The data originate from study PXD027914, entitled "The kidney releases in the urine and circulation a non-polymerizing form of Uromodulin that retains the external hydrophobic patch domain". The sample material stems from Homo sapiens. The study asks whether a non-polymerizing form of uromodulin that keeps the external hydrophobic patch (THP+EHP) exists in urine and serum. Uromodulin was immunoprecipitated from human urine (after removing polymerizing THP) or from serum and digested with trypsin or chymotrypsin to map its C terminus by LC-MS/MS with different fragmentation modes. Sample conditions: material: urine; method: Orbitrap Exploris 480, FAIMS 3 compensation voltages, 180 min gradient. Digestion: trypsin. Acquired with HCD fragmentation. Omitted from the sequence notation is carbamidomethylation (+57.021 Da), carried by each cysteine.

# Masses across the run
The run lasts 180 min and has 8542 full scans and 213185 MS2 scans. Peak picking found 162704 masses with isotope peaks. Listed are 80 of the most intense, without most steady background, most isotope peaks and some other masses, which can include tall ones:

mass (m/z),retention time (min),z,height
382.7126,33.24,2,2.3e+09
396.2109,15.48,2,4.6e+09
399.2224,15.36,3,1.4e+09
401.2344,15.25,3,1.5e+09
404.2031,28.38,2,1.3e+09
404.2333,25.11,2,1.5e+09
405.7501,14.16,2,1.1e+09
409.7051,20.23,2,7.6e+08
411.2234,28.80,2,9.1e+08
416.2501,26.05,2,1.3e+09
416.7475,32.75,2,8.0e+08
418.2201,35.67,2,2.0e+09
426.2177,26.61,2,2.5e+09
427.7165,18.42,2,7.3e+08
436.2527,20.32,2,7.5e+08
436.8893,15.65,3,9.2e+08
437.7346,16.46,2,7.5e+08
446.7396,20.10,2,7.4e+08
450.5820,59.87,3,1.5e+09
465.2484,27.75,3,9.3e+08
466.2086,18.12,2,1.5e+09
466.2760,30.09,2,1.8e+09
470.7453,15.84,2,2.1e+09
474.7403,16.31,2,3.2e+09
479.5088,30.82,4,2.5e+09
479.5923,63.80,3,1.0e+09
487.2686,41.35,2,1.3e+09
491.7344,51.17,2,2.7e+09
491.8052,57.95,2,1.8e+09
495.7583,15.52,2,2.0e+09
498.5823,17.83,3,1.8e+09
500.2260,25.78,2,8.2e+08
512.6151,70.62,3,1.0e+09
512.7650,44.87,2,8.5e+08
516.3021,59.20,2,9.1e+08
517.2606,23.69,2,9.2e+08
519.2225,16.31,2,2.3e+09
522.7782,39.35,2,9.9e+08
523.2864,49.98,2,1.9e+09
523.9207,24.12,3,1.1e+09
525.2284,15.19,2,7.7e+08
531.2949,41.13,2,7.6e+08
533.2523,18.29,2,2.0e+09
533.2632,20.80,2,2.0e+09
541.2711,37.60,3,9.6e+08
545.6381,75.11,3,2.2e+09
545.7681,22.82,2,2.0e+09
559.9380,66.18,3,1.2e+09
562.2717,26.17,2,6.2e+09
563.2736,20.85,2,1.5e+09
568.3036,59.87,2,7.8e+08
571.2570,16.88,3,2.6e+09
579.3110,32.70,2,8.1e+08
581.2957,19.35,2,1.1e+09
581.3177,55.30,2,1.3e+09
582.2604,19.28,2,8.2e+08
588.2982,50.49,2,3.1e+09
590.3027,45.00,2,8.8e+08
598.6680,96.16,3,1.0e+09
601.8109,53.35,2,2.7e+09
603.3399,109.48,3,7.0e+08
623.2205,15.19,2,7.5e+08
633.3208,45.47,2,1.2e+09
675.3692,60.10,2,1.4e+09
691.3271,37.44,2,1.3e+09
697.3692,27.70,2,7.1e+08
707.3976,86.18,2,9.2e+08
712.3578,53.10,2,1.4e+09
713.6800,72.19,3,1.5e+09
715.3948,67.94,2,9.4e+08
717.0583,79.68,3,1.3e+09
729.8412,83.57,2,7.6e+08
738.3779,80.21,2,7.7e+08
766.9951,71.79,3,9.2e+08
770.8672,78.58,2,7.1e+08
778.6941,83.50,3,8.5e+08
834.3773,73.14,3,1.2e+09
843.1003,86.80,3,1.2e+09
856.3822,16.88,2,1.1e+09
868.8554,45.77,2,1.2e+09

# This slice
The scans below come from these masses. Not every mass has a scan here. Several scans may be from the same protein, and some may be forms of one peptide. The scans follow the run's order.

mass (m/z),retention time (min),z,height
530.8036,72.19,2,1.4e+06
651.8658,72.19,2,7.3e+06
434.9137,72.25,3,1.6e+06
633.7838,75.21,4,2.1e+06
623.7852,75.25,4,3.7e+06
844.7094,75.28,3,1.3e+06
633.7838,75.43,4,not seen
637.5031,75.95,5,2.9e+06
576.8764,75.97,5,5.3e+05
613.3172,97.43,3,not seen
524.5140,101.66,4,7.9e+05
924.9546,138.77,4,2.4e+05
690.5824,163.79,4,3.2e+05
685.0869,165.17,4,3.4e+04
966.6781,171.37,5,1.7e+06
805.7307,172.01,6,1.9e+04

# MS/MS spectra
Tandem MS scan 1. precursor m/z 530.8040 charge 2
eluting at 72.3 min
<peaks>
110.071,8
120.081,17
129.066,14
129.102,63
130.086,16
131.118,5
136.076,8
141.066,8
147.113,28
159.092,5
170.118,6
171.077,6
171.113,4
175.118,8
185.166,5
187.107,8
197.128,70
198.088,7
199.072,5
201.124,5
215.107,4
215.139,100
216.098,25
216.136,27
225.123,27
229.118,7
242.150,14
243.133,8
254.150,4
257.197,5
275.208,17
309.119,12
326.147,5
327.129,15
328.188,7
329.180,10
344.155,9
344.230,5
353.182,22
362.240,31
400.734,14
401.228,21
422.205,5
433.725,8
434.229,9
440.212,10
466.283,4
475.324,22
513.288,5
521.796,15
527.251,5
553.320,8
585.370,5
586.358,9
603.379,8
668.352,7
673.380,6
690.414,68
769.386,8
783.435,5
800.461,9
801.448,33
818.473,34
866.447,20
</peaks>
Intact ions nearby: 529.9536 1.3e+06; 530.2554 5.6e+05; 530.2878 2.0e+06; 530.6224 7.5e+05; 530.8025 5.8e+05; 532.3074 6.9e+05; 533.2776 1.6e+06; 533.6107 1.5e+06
Likeliest peptide: ELQSQLSKK
P(correct): 99%
From: Keratin, type I cytoskeletal 9 (KRT9, P35527) (or a close relative), a common contaminant
Matched peaks: 215.139 = a2, 690.414 = y6, 129.102 = y1-H2O, 818.473 = y7, 801.448 = y7-NH3, 362.240 = y3, 147.113 = y1, 216.136 = SK internal, 225.123 = b2-H2O, 216.098 = QS internal, 475.324 = y4, 353.182 = b3-H2O, 401.228 = y7-NH3++, 275.208 = y2, 130.086 = y1-NH3, 521.796 = parent-H2O++, 400.734 = y7-H2O++, 242.150 = LQ internal, 329.180 = LQS internal, 440.212 = b4-H2O, 344.155 = QSQ internal, 586.358 = y5-NH3, 800.461 = y7-H2O, 603.379 = y5, 243.133 = b2, 198.088 = QS-H2O internal, 201.124 = LS internal, 344.230 = y3-H2O, 326.147 = QSQ-H2O internal, 585.370 = y5-H2O, 257.197 = y2-H2O, 466.283 = y8++

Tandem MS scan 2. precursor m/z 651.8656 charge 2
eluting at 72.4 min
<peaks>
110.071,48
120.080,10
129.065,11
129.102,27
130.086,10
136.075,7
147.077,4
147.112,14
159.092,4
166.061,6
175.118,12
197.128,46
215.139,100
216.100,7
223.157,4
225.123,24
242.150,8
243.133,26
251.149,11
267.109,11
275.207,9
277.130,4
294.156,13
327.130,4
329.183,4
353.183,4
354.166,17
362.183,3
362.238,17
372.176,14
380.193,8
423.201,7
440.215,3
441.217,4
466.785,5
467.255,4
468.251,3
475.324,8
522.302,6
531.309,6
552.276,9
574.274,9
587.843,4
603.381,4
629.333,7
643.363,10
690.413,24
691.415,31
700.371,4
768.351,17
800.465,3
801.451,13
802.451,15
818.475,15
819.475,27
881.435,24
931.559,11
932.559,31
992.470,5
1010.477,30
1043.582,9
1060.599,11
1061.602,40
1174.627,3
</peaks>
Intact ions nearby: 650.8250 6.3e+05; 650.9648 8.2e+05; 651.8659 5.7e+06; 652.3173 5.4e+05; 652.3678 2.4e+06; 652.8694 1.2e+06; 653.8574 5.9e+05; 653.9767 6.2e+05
Against scan 1, this peptide measures about 242.12 Da heavier. The two peak together, so the shorter may have broken off the longer in the ion source. Shared peaks include scan 1's b2, y1, y2, y3, y4, y5, y6 and y7.
Likeliest peptide: EIELQSQLSKK
P(correct): 99%
From: Keratin, type I cytoskeletal 9 (KRT9, P35527) (or a close relative), a common contaminant
Matched peaks: 215.139 = a2, 129.102 = y1-H2O, 243.133 = b2, 225.123 = b2-H2O, 690.413 = y6, 354.166 = b3-H2O, 362.238 = y3, 818.475 = y7, 372.176 = b3, 147.112 = y1, 801.451 = y7-NH3, 1060.599 = y9, 931.559 = y8, 130.086 = y1-NH3, 275.207 = y2, 475.324 = y4, 329.183 = LQS internal, 603.381 = y5, 800.465 = y7-H2O

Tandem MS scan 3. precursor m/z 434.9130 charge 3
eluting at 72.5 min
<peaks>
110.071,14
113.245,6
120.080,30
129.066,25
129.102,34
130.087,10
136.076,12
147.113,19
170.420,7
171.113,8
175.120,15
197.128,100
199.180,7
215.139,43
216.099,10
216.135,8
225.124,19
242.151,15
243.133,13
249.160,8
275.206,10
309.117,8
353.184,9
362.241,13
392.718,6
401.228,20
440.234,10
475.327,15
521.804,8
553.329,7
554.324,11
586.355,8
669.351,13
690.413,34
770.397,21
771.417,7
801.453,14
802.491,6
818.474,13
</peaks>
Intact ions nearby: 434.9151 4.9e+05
The same neutral mass as scan 2, in a different charge state and at about the same time. The peaks in common include that scan's b2, y1, y2, y3, y4, y6 and y7.
Likeliest peptide: EIELQSQLSKK
P(correct): 99%
From: Keratin, type I cytoskeletal 9 (KRT9, P35527) (or a close relative), a common contaminant
Matched peaks: 215.139 = a2, 129.102 = y1-H2O, 690.413 = y6, 401.228 = y7-NH3++, 147.113 = y1, 225.124 = b2-H2O, 475.327 = y4, 801.453 = y7-NH3, 362.241 = y3, 818.474 = y7, 243.133 = b2, 130.087 = y1-NH3, 275.206 = y2, 586.355 = y5-NH3, 521.804 = y9-H2O++

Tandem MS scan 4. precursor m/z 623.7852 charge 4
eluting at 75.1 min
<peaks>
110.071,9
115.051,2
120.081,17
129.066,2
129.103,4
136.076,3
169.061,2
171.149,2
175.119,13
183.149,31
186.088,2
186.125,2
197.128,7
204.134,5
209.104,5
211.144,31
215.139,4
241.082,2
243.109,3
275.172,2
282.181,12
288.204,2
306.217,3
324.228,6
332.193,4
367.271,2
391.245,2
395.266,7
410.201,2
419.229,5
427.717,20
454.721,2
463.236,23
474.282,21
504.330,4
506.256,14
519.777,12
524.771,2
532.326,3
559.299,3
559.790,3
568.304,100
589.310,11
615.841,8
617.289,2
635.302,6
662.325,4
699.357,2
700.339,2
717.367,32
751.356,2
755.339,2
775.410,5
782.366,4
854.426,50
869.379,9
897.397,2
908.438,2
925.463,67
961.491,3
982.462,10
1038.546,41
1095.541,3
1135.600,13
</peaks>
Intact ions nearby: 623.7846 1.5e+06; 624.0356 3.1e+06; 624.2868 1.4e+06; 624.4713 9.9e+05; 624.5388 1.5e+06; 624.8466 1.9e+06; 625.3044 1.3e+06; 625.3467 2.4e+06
Likeliest peptide: EIET(-h2o)YHNLLEGGQEDFESSGAGK
P(correct): 15%
Also possible: EIE(-h2o)TYHNLLEGGQEDFESSGAGK (10%); E(-h2o)IETYHNLLEGGQEDFESSGAGK (10%)
These differ only in where the modification sits.
From: Keratin, type I cytoskeletal 9 (KRT9, P35527) (or a close relative), a common contaminant, if the peptide is right
Matched peaks (first sequence): 120.081 = immonium F, 506.256 = y6, 982.462 = b8, 869.379 = b7, 110.071 = immonium H, 635.302 = y7, 204.134 = y2, 419.229 = y5, 129.103 = y1-H2O, 215.139 = a2, 332.193 = y4, 782.366 = y8, 1095.541 = b9, 136.076 = immonium Y, 275.172 = y3, 755.339 = b6, 617.289 = y7-H2O, 186.125 = y2-H2O, 897.397 = y9

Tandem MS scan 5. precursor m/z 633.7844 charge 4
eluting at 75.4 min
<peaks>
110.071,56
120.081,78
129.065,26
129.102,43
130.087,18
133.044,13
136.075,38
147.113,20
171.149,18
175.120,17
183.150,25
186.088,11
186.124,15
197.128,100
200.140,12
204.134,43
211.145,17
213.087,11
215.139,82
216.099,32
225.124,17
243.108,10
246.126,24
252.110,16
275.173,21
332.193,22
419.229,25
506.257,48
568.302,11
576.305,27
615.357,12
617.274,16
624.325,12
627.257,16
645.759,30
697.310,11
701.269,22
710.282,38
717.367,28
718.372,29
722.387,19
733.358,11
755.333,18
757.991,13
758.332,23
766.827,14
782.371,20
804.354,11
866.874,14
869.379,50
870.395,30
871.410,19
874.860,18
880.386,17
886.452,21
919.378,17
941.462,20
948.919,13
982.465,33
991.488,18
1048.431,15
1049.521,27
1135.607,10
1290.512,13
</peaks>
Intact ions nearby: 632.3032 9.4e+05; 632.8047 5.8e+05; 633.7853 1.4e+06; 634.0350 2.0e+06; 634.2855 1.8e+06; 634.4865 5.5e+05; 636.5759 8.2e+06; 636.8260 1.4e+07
Likeliest peptide: EIETYHNLLEGGQEDFESSGAGK + a sodium ion in place of a proton (+21.982 Da) (site open)
P(correct): 90%
From: Keratin, type I cytoskeletal 9 (KRT9, P35527) (or a close relative), a common contaminant
Matched peaks: 215.139 = a2, 120.081 = immonium F, 110.071 = immonium H, 869.379 = b7-H2O, 506.257 = y6, 129.102 = y1-H2O, 204.134 = y2, 710.282 = y14++, 136.075 = immonium Y, 982.465 = b8-H2O, 216.099 = SGA internal, 645.759 = y13++, 129.065 = GA internal, 419.229 = y5, 332.193 = y4, 701.269 = y14-H2O++, 275.173 = y3, 782.371 = y8, 147.113 = y1, 755.333 = b6-H2O, 130.087 = y1-NH3, 225.124 = b2-H2O, 919.378 = y9, 880.386 = y17++, 252.110 = HN internal, 1048.431 = y10, 186.124 = y2-H2O, 866.874 = b15-H2O++, 766.827 = y15++, 948.919 = y18++, 1290.512 = y13, 186.088 = GQ internal, 243.108 = GGQ internal

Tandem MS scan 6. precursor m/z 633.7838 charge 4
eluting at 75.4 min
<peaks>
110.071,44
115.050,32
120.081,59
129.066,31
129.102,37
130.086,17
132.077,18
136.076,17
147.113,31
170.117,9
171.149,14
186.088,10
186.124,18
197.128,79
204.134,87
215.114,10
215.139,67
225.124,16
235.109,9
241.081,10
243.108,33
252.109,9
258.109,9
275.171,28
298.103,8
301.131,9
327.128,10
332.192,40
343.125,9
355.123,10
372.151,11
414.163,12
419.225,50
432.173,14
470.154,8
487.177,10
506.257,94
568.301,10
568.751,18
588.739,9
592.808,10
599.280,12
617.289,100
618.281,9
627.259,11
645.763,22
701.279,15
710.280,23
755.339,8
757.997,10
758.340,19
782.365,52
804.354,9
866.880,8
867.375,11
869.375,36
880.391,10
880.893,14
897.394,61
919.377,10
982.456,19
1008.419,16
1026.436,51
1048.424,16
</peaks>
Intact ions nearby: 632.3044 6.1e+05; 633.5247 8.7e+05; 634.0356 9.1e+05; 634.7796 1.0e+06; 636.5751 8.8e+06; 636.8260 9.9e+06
Same precursor as scan 5 and at about the same time. A modification may sit on another residue here, which would move the fragments between the two sites. The peaks in common include that scan's y4, y5, y6, y8, y10, y13++, y14++ and y17++.
Likeliest peptide: EIETYHNLLEGGQEDFESSGAGK + a sodium ion in place of a proton (+21.982 Da) (site open)
P(correct): 90%
From: Keratin, type I cytoskeletal 9 (KRT9, P35527) (or a close relative), a common contaminant
Matched peaks: 617.289 = y7-H2O, 506.257 = y6, 204.134 = y2, 215.139 = a2, 897.394 = y9, 120.081 = immonium F, 782.365 = y8, 419.225 = y5, 110.071 = immonium H, 332.192 = y4, 129.102 = y1-H2O, 869.375 = b7-H2O, 243.108 = GGQ internal, 115.050 = GG internal, 129.066 = GA internal, 147.113 = y1, 275.171 = y3, 710.280 = y14++, 645.763 = y13++, 982.456 = b8-H2O, 186.124 = y2-H2O, 136.076 = immonium Y, 130.086 = y1-NH3, 225.124 = b2-H2O, 1048.424 = y10, 701.279 = y14-H2O++, 880.893 = y17++ isotope, 867.375 = b15-NH3++, 372.151 = EGGQ internal, 880.391 = y17++, 186.088 = GQ internal, 301.131 = YH internal, 618.281 = b5-H2O, 588.739 = y11++, 252.109 = HN internal, 755.339 = b6-H2O, 866.880 = b15-H2O++

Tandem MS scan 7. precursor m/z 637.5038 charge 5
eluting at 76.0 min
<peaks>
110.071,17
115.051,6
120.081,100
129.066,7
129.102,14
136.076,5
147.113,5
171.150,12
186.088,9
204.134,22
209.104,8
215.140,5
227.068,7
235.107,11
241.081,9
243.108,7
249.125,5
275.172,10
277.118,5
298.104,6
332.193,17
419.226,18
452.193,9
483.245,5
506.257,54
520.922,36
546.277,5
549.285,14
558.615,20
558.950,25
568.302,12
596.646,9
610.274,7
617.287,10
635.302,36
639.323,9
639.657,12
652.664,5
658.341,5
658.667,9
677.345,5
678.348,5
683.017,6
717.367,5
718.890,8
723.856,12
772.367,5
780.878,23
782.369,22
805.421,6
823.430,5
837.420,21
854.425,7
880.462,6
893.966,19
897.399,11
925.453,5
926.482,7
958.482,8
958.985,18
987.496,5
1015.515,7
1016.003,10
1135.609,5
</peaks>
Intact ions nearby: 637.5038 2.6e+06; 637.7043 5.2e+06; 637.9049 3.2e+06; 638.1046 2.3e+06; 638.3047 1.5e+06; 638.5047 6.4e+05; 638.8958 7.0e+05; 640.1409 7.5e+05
Against scan 5, this peptide measures about 651.37 Da heavier. The peaks in common include scan 5's y1, y2, y3, y4, y5, y6 and y8.
Likeliest peptide: M(ox)RLEKEIETYHNLLEGGQEDFESSGAGK
P(correct): 99%
From: Keratin, type I cytoskeletal 9 (KRT9, P35527) (or a close relative), a common contaminant
Matched peaks: 120.081 = immonium F, 506.257 = y6, 520.922 = b12+++, 635.302 = y7, 558.950 = b13+++ isotope, 780.878 = b12++, 782.369 = y8, 204.134 = y2, 837.420 = b13++, 558.615 = b13+++, 893.966 = b14++, 419.226 = y5, 958.985 = b15++ isotope, 110.071 = immonium H, 332.193 = y4, 129.102 = y1-H2O, 639.657 = b15+++ isotope, 723.856 = b11++, 897.399 = y9, 617.287 = y7-H2O, 275.172 = y3, 186.088 = GQ internal, 639.323 = b15+++, 958.482 = b15++, 129.066 = GA internal, 243.108 = GGQ internal, 1015.515 = b17++, 115.051 = GG internal, 249.125 = FE-CO internal, 136.076 = immonium Y, 147.113 = y1, 677.345 = b17+++, 546.277 = b4, 772.367 = b12-NH3++, 658.341 = b16+++, 277.118 = FE internal

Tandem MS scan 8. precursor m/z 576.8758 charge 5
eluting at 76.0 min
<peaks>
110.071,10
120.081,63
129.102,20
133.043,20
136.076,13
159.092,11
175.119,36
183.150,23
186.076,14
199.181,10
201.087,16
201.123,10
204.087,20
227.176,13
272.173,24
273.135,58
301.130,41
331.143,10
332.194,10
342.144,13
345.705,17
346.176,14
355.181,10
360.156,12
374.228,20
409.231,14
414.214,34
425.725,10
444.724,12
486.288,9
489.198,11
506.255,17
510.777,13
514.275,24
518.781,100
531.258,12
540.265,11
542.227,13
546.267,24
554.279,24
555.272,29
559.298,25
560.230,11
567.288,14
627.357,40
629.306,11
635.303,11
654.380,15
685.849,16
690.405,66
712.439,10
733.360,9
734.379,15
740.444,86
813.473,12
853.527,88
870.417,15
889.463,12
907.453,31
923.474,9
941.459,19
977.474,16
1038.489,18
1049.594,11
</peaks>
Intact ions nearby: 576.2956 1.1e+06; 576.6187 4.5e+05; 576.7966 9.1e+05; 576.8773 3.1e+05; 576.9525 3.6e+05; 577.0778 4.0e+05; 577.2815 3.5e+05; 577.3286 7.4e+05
Relative to scan 7, this peptide measures about 303.14 Da lighter. The peaks in common include that scan's y4, y6 and y7. Moved by the same mass, divided by the ion's charge: scan 7's b12++ to 629.306 (b10++ here), b13++ to 685.849 (b11++ here).
Likeliest peptide: LEKEIETYHNLLEGGQEDFESSGAGK
P(correct): 60%
From: Keratin, type I cytoskeletal 9 (KRT9, P35527) (or a close relative), a common contaminant, if the peptide is right
Matched peaks: 120.081 = immonium F, 129.102 = y1-H2O, 506.255 = y6, 685.849 = b11++, 136.076 = immonium Y, 635.303 = y7, 629.306 = b10++, 332.194 = y4, 110.071 = immonium H

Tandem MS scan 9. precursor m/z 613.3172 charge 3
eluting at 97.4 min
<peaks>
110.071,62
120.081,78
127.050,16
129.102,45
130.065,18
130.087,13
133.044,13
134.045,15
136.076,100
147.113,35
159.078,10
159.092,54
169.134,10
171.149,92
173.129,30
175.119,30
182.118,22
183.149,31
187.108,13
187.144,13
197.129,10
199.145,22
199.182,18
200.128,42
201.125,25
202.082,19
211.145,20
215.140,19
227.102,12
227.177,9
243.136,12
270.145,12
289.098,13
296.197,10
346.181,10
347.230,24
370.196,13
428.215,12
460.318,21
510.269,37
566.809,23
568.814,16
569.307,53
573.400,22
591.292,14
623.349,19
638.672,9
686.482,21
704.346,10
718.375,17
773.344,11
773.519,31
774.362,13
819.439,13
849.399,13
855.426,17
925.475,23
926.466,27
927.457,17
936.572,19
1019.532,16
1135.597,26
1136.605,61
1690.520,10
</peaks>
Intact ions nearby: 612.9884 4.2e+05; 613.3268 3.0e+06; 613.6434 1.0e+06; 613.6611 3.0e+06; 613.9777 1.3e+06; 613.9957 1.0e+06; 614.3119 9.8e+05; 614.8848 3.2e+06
Likeliest peptide: IECQNQEYSLLLSIK
P(correct): 99%
From: Keratin, type I cytoskeletal 9 (KRT9, P35527) (or a close relative), a common contaminant
Matched peaks: 136.076 = immonium Y, 129.102 = y1-H2O, 147.113 = y1, 773.519 = y7, 347.230 = y3, 573.400 = y5, 686.482 = y6, 460.318 = y4, 936.572 = y8, 215.140 = a2, 130.087 = y1-NH3, 133.044 = immonium C(cam), 243.136 = b2

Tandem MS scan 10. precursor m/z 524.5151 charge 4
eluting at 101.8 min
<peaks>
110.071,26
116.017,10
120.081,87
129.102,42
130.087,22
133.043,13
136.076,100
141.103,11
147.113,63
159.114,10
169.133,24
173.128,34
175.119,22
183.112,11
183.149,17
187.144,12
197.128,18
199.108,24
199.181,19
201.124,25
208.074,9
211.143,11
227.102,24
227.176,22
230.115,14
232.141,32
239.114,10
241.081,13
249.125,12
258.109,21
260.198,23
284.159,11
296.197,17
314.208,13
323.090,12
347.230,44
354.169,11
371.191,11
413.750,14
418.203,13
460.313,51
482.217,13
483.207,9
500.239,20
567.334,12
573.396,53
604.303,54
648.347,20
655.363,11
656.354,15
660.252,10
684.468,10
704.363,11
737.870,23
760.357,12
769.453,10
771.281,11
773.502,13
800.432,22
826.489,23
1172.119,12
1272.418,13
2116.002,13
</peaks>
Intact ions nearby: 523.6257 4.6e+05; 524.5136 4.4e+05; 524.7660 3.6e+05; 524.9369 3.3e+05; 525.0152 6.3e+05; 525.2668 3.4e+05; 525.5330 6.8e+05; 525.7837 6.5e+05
Relative to scan 9, this peptide measures about 257.10 Da heavier. The peaks in common include scan 9's y1, y3, y4, y5 and y7. Shifted by that mass: scan 9's b2 to 500.239 (b4 here).
Likeliest peptide: QEIECQNQEYSLLLSIK
P(correct): 99%
From: Keratin, type I cytoskeletal 9 (KRT9, P35527) (or a close relative), a common contaminant
Matched peaks: 136.076 = immonium Y, 147.113 = y1, 573.396 = y5, 460.313 = y4, 347.230 = y3, 129.102 = y1-H2O, 260.198 = y2, 130.087 = y1-NH3, 258.109 = b2, 500.239 = b4, 296.197 = SLL-H2O internal, 230.115 = a2, 773.502 = y7, 314.208 = SLL internal, 133.043 = immonium C(cam), 241.081 = b2-NH3, 482.217 = b4-H2O, 354.169 = b3-NH3, 371.191 = b3, 483.207 = b4-NH3

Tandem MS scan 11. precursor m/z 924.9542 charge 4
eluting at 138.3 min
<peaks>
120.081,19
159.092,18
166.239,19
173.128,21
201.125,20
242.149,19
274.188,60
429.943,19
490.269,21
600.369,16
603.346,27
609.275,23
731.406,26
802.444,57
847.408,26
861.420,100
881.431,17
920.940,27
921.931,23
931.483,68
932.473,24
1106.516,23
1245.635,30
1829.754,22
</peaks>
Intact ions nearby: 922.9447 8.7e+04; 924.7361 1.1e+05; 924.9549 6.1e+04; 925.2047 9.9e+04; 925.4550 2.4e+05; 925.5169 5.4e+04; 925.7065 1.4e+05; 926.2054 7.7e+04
Likeliest peptide: SLEDTKNRYCGQLQM(ox)IQEQISNLEAQITDVR
P(correct): 90%
From: Keratin, type I cytoskeletal 9 (KRT9, P35527) (or a close relative), a common contaminant
Matched peaks: 931.483 = y8, 274.188 = y2, 802.444 = y7, 1245.635 = y11, 603.346 = y5, 847.408 = b14++, 731.406 = y6, 490.269 = y4, 173.128 = a2, 201.125 = b2, 242.149 = QL internal

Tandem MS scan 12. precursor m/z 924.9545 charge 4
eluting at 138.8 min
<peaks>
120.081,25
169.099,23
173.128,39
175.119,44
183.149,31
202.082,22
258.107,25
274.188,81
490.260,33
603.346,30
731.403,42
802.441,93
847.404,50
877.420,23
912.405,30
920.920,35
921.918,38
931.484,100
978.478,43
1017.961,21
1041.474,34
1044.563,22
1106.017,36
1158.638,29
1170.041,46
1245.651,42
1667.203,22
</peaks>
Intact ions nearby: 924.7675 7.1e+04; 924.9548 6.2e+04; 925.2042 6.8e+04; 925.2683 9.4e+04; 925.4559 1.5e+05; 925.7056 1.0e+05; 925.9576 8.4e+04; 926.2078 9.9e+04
The same precursor as scan 11. The peaks in common include that scan's b14++, y2, y4, y5, y6, y7, y8 and y11.
Likeliest peptide: SLEDTKNRYCGQLQM(ox)IQEQISNLEAQITDVR
P(correct): 90%
From: Keratin, type I cytoskeletal 9 (KRT9, P35527) (or a close relative), a common contaminant
Matched peaks: 931.484 = y8, 802.441 = y7, 274.188 = y2, 847.404 = b14++, 1170.041 = b19++, 175.119 = y1, 1245.651 = y11, 731.403 = y6, 173.128 = a2, 1106.017 = b18++, 920.920 = b15++, 490.260 = y4, 603.346 = y5, 912.405 = b15-NH3++, 258.107 = QE internal, 202.082 = SN internal, 1044.563 = y9

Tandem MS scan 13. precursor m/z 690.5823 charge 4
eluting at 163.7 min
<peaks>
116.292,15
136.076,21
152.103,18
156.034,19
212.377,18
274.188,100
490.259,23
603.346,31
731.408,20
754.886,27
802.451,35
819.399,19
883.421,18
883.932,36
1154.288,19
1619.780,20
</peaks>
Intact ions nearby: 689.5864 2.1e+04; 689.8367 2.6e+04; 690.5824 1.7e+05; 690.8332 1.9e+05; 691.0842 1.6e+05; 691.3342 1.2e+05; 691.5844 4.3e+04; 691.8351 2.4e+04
Likeliest peptide: YCGQLQMIQEQISNLEAQITDVR and a sodium ion in place of a proton (+21.982 Da), position not fixed by the fragments
P(correct): 40%
From: Keratin, type I cytoskeletal 9 (KRT9, P35527) (or a close relative), a common contaminant, if the peptide is right
Matched peaks: 274.188 = y2, 802.451 = y7, 603.346 = y5, 754.886 = y13++, 490.259 = y4, 136.076 = immonium Y, 731.408 = y6, 1619.780 = y14-H2O, 819.399 = y14++, 883.421 = y15++

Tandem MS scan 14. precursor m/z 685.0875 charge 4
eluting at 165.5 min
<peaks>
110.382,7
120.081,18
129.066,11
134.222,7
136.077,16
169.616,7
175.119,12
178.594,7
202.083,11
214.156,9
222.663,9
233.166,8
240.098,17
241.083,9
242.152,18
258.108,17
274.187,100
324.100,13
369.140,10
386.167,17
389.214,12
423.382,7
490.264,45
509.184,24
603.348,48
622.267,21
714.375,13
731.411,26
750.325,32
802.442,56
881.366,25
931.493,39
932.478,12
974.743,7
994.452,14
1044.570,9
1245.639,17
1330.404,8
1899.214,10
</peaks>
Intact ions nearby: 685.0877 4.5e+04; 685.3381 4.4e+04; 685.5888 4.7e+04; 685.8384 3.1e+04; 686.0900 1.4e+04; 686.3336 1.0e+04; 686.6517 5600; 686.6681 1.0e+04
Relative to scan 11, the neutral mass is about 959.47 Da lighter. Shared peaks include that scan's y2, y4, y5, y6, y7, y8 and y11.
Likeliest peptide: YCGQLQMIQEQISNLEAQITDVR
P(correct): 99%
From: Keratin, type I cytoskeletal 9 (KRT9, P35527) (or a close relative), a common contaminant
Matched peaks: 274.187 = y2, 802.442 = y7, 603.348 = y5, 490.264 = y4, 931.493 = y8, 750.325 = b6, 731.411 = y6, 881.366 = b7, 509.184 = b4, 622.267 = b5, 242.152 = QL internal, 386.167 = QEQ internal, 240.098 = QE-H2O internal, 258.108 = QE internal, 1245.639 = y11, 136.077 = immonium Y, 994.452 = b8, 324.100 = b2, 714.375 = y6-NH3, 175.119 = y1, 389.214 = y3, 202.083 = SN internal, 214.156 = QL-CO internal, 1044.570 = y9

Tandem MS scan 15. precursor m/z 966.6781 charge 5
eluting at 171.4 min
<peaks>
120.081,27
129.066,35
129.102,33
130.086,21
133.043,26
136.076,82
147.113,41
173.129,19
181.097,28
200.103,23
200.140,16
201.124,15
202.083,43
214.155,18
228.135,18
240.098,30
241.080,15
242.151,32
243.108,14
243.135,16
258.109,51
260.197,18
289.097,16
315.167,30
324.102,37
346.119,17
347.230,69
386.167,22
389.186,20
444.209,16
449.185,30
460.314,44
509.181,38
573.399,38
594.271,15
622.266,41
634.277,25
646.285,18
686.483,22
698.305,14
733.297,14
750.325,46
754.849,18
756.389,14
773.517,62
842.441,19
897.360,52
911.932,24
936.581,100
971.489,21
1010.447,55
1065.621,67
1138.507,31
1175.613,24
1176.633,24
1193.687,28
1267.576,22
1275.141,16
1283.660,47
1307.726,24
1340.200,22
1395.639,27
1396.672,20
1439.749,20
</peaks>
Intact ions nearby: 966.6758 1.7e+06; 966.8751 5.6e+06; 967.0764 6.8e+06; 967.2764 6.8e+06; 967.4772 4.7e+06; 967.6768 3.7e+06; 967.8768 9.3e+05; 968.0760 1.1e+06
Relative to scan 14, this peptide measures about 2092.03 Da heavier. Shared peaks include that scan's b2, b4, b5 and b6.
Likeliest peptide: YCGQLQM(ox)IQEQISNLEAQITDVRQEIECQNQEYSLLLSIK
P(correct): 99%
From: Keratin, type I cytoskeletal 9 (KRT9, P35527) (or a close relative), a common contaminant
Matched peaks: 936.581 = y8, 136.076 = immonium Y, 347.230 = y3, 1065.621 = y9, 773.517 = y7, 1010.447 = b8, 897.360 = b7, 258.109 = QE internal, 1283.660 = y21++, 750.325 = b6, 460.314 = y4, 202.083 = SN internal, 622.266 = b5, 147.113 = y1, 509.181 = b4, 573.399 = y5, 324.102 = b2, 129.102 = y1-H2O, 242.151 = QL internal, 1138.507 = b9, 240.098 = QE-H2O internal, 315.167 = ISN internal, 1193.687 = y10, 133.043 = immonium C(cam), 1175.613 = y19++, 1307.726 = y11, 200.103 = AQ internal, 386.167 = QEQ internal, 686.483 = y6, 1340.200 = y22++, 130.086 = y1-NH3, 389.186 = LQM(ox) internal, 1439.749 = y24++, 173.129 = IS-CO internal, 260.197 = y2, 228.135 = NL internal, 214.155 = QL-CO internal, 346.119 = CGQ internal, 1275.141 = y21-NH3++, 243.135 = LE internal, 444.209 = SNLE internal, 200.140 = NL-CO internal, 289.097 = CQ internal, 201.124 = IS internal, 594.271 = a5, 243.108 = QN internal, 733.297 = b6-NH3

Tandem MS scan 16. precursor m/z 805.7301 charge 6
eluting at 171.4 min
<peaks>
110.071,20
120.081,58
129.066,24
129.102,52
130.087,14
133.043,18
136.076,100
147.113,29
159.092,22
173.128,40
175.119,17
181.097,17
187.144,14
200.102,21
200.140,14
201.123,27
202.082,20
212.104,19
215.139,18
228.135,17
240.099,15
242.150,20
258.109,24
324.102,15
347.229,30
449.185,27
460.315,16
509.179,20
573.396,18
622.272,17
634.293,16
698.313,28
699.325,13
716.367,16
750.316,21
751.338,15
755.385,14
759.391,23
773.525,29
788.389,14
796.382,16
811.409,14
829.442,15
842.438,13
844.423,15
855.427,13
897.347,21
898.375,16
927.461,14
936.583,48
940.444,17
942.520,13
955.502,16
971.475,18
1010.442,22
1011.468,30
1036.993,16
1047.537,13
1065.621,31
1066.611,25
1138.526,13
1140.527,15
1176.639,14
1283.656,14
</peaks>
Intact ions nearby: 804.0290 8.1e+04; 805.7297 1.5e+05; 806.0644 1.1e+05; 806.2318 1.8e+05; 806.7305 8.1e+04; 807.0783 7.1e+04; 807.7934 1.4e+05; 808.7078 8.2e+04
Same neutral mass as scan 15, at another charge and at about the same time. The peaks in common include that scan's y1, y3, y4, y5, y7, y8, y9 and y21++.
Likeliest peptide: YCGQLQM(ox)IQEQISNLEAQITDVRQEIECQNQEYSLLLSIK
P(correct): 90%
From: Keratin, type I cytoskeletal 9 (KRT9, P35527) (or a close relative), a common contaminant
Matched peaks: 136.076 = immonium Y, 129.102 = y1-H2O, 936.583 = y8, 1065.621 = y9, 347.229 = y3, 147.113 = y1, 773.525 = y7, 1010.442 = b8, 750.316 = b6, 897.347 = b7, 509.179 = b4, 133.043 = immonium C(cam), 573.396 = y5, 622.272 = b5, 460.315 = y4, 324.102 = b2, 130.087 = y1-NH3, 1283.656 = y21++, 1176.639 = y10-NH3

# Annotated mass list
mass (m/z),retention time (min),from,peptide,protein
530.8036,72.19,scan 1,ELQSQLSKK,"KRT9 (or a close relative), a contaminant"
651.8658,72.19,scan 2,EIELQSQLSKK,"KRT9 (or a close relative), a contaminant"
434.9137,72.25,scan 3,EIELQSQLSKK,"KRT9 (or a close relative), a contaminant"
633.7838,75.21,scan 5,"EIETYHNLLEGGQEDFESSGAGK, carrying a sodium ion in place of a proton (+21.982 Da) at an undetermined site","KRT9 (or a close relative), a contaminant"
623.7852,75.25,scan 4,EIET(-h2o)YHNLLEGGQEDFESSGAGK (only a guess),"KRT9 (or a close relative), a contaminant, if the peptide is right"
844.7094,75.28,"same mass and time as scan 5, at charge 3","EIETYHNLLEGGQEDFESSGAGK plus a sodium ion in place of a proton (+21.982 Da), site not determined","KRT9 (or a close relative), a contaminant"
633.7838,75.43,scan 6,EIETYHNLLEGGQEDFESSGAGK with a sodium ion in place of a proton (+21.982 Da) (unlocalised),"KRT9 (or a close relative), a contaminant"
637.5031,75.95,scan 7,M(ox)RLEKEIETYHNLLEGGQEDFESSGAGK,"KRT9 (or a close relative), a contaminant"
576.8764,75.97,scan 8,LEKEIETYHNLLEGGQEDFESSGAGK (uncertain),"KRT9 (or a close relative), a contaminant, if the peptide is right"
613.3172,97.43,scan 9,IECQNQEYSLLLSIK,"KRT9 (or a close relative), a contaminant"
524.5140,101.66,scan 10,QEIECQNQEYSLLLSIK,"KRT9 (or a close relative), a contaminant"
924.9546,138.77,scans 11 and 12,SLEDTKNRYCGQLQM(ox)IQEQISNLEAQITDVR,"KRT9 (or a close relative), a contaminant"
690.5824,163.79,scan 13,"YCGQLQMIQEQISNLEAQITDVR plus a sodium ion in place of a proton (+21.982 Da), site not determined (only a guess)","KRT9 (or a close relative), a contaminant, if the peptide is right"
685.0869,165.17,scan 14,YCGQLQMIQEQISNLEAQITDVR,"KRT9 (or a close relative), a contaminant"
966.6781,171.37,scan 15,YCGQLQM(ox)IQEQISNLEAQITDVRQEIECQNQEYSLLLSIK,"KRT9 (or a close relative), a contaminant"
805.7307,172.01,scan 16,YCGQLQM(ox)IQEQISNLEAQITDVRQEIECQNQEYSLLLSIK,"KRT9 (or a close relative), a contaminant"

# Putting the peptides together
- Scans 1, 2, 3, 5, 6, 7, 9, 10, 11, 12, 14, 15 and 16: 9 peptides of Keratin, type I cytoskeletal 9 (KRT9, P35527), a common contaminant. These scans cover residues 381-391 and 397-472 of its 623 residues. Scans 4, 8 and 13 may belong here too.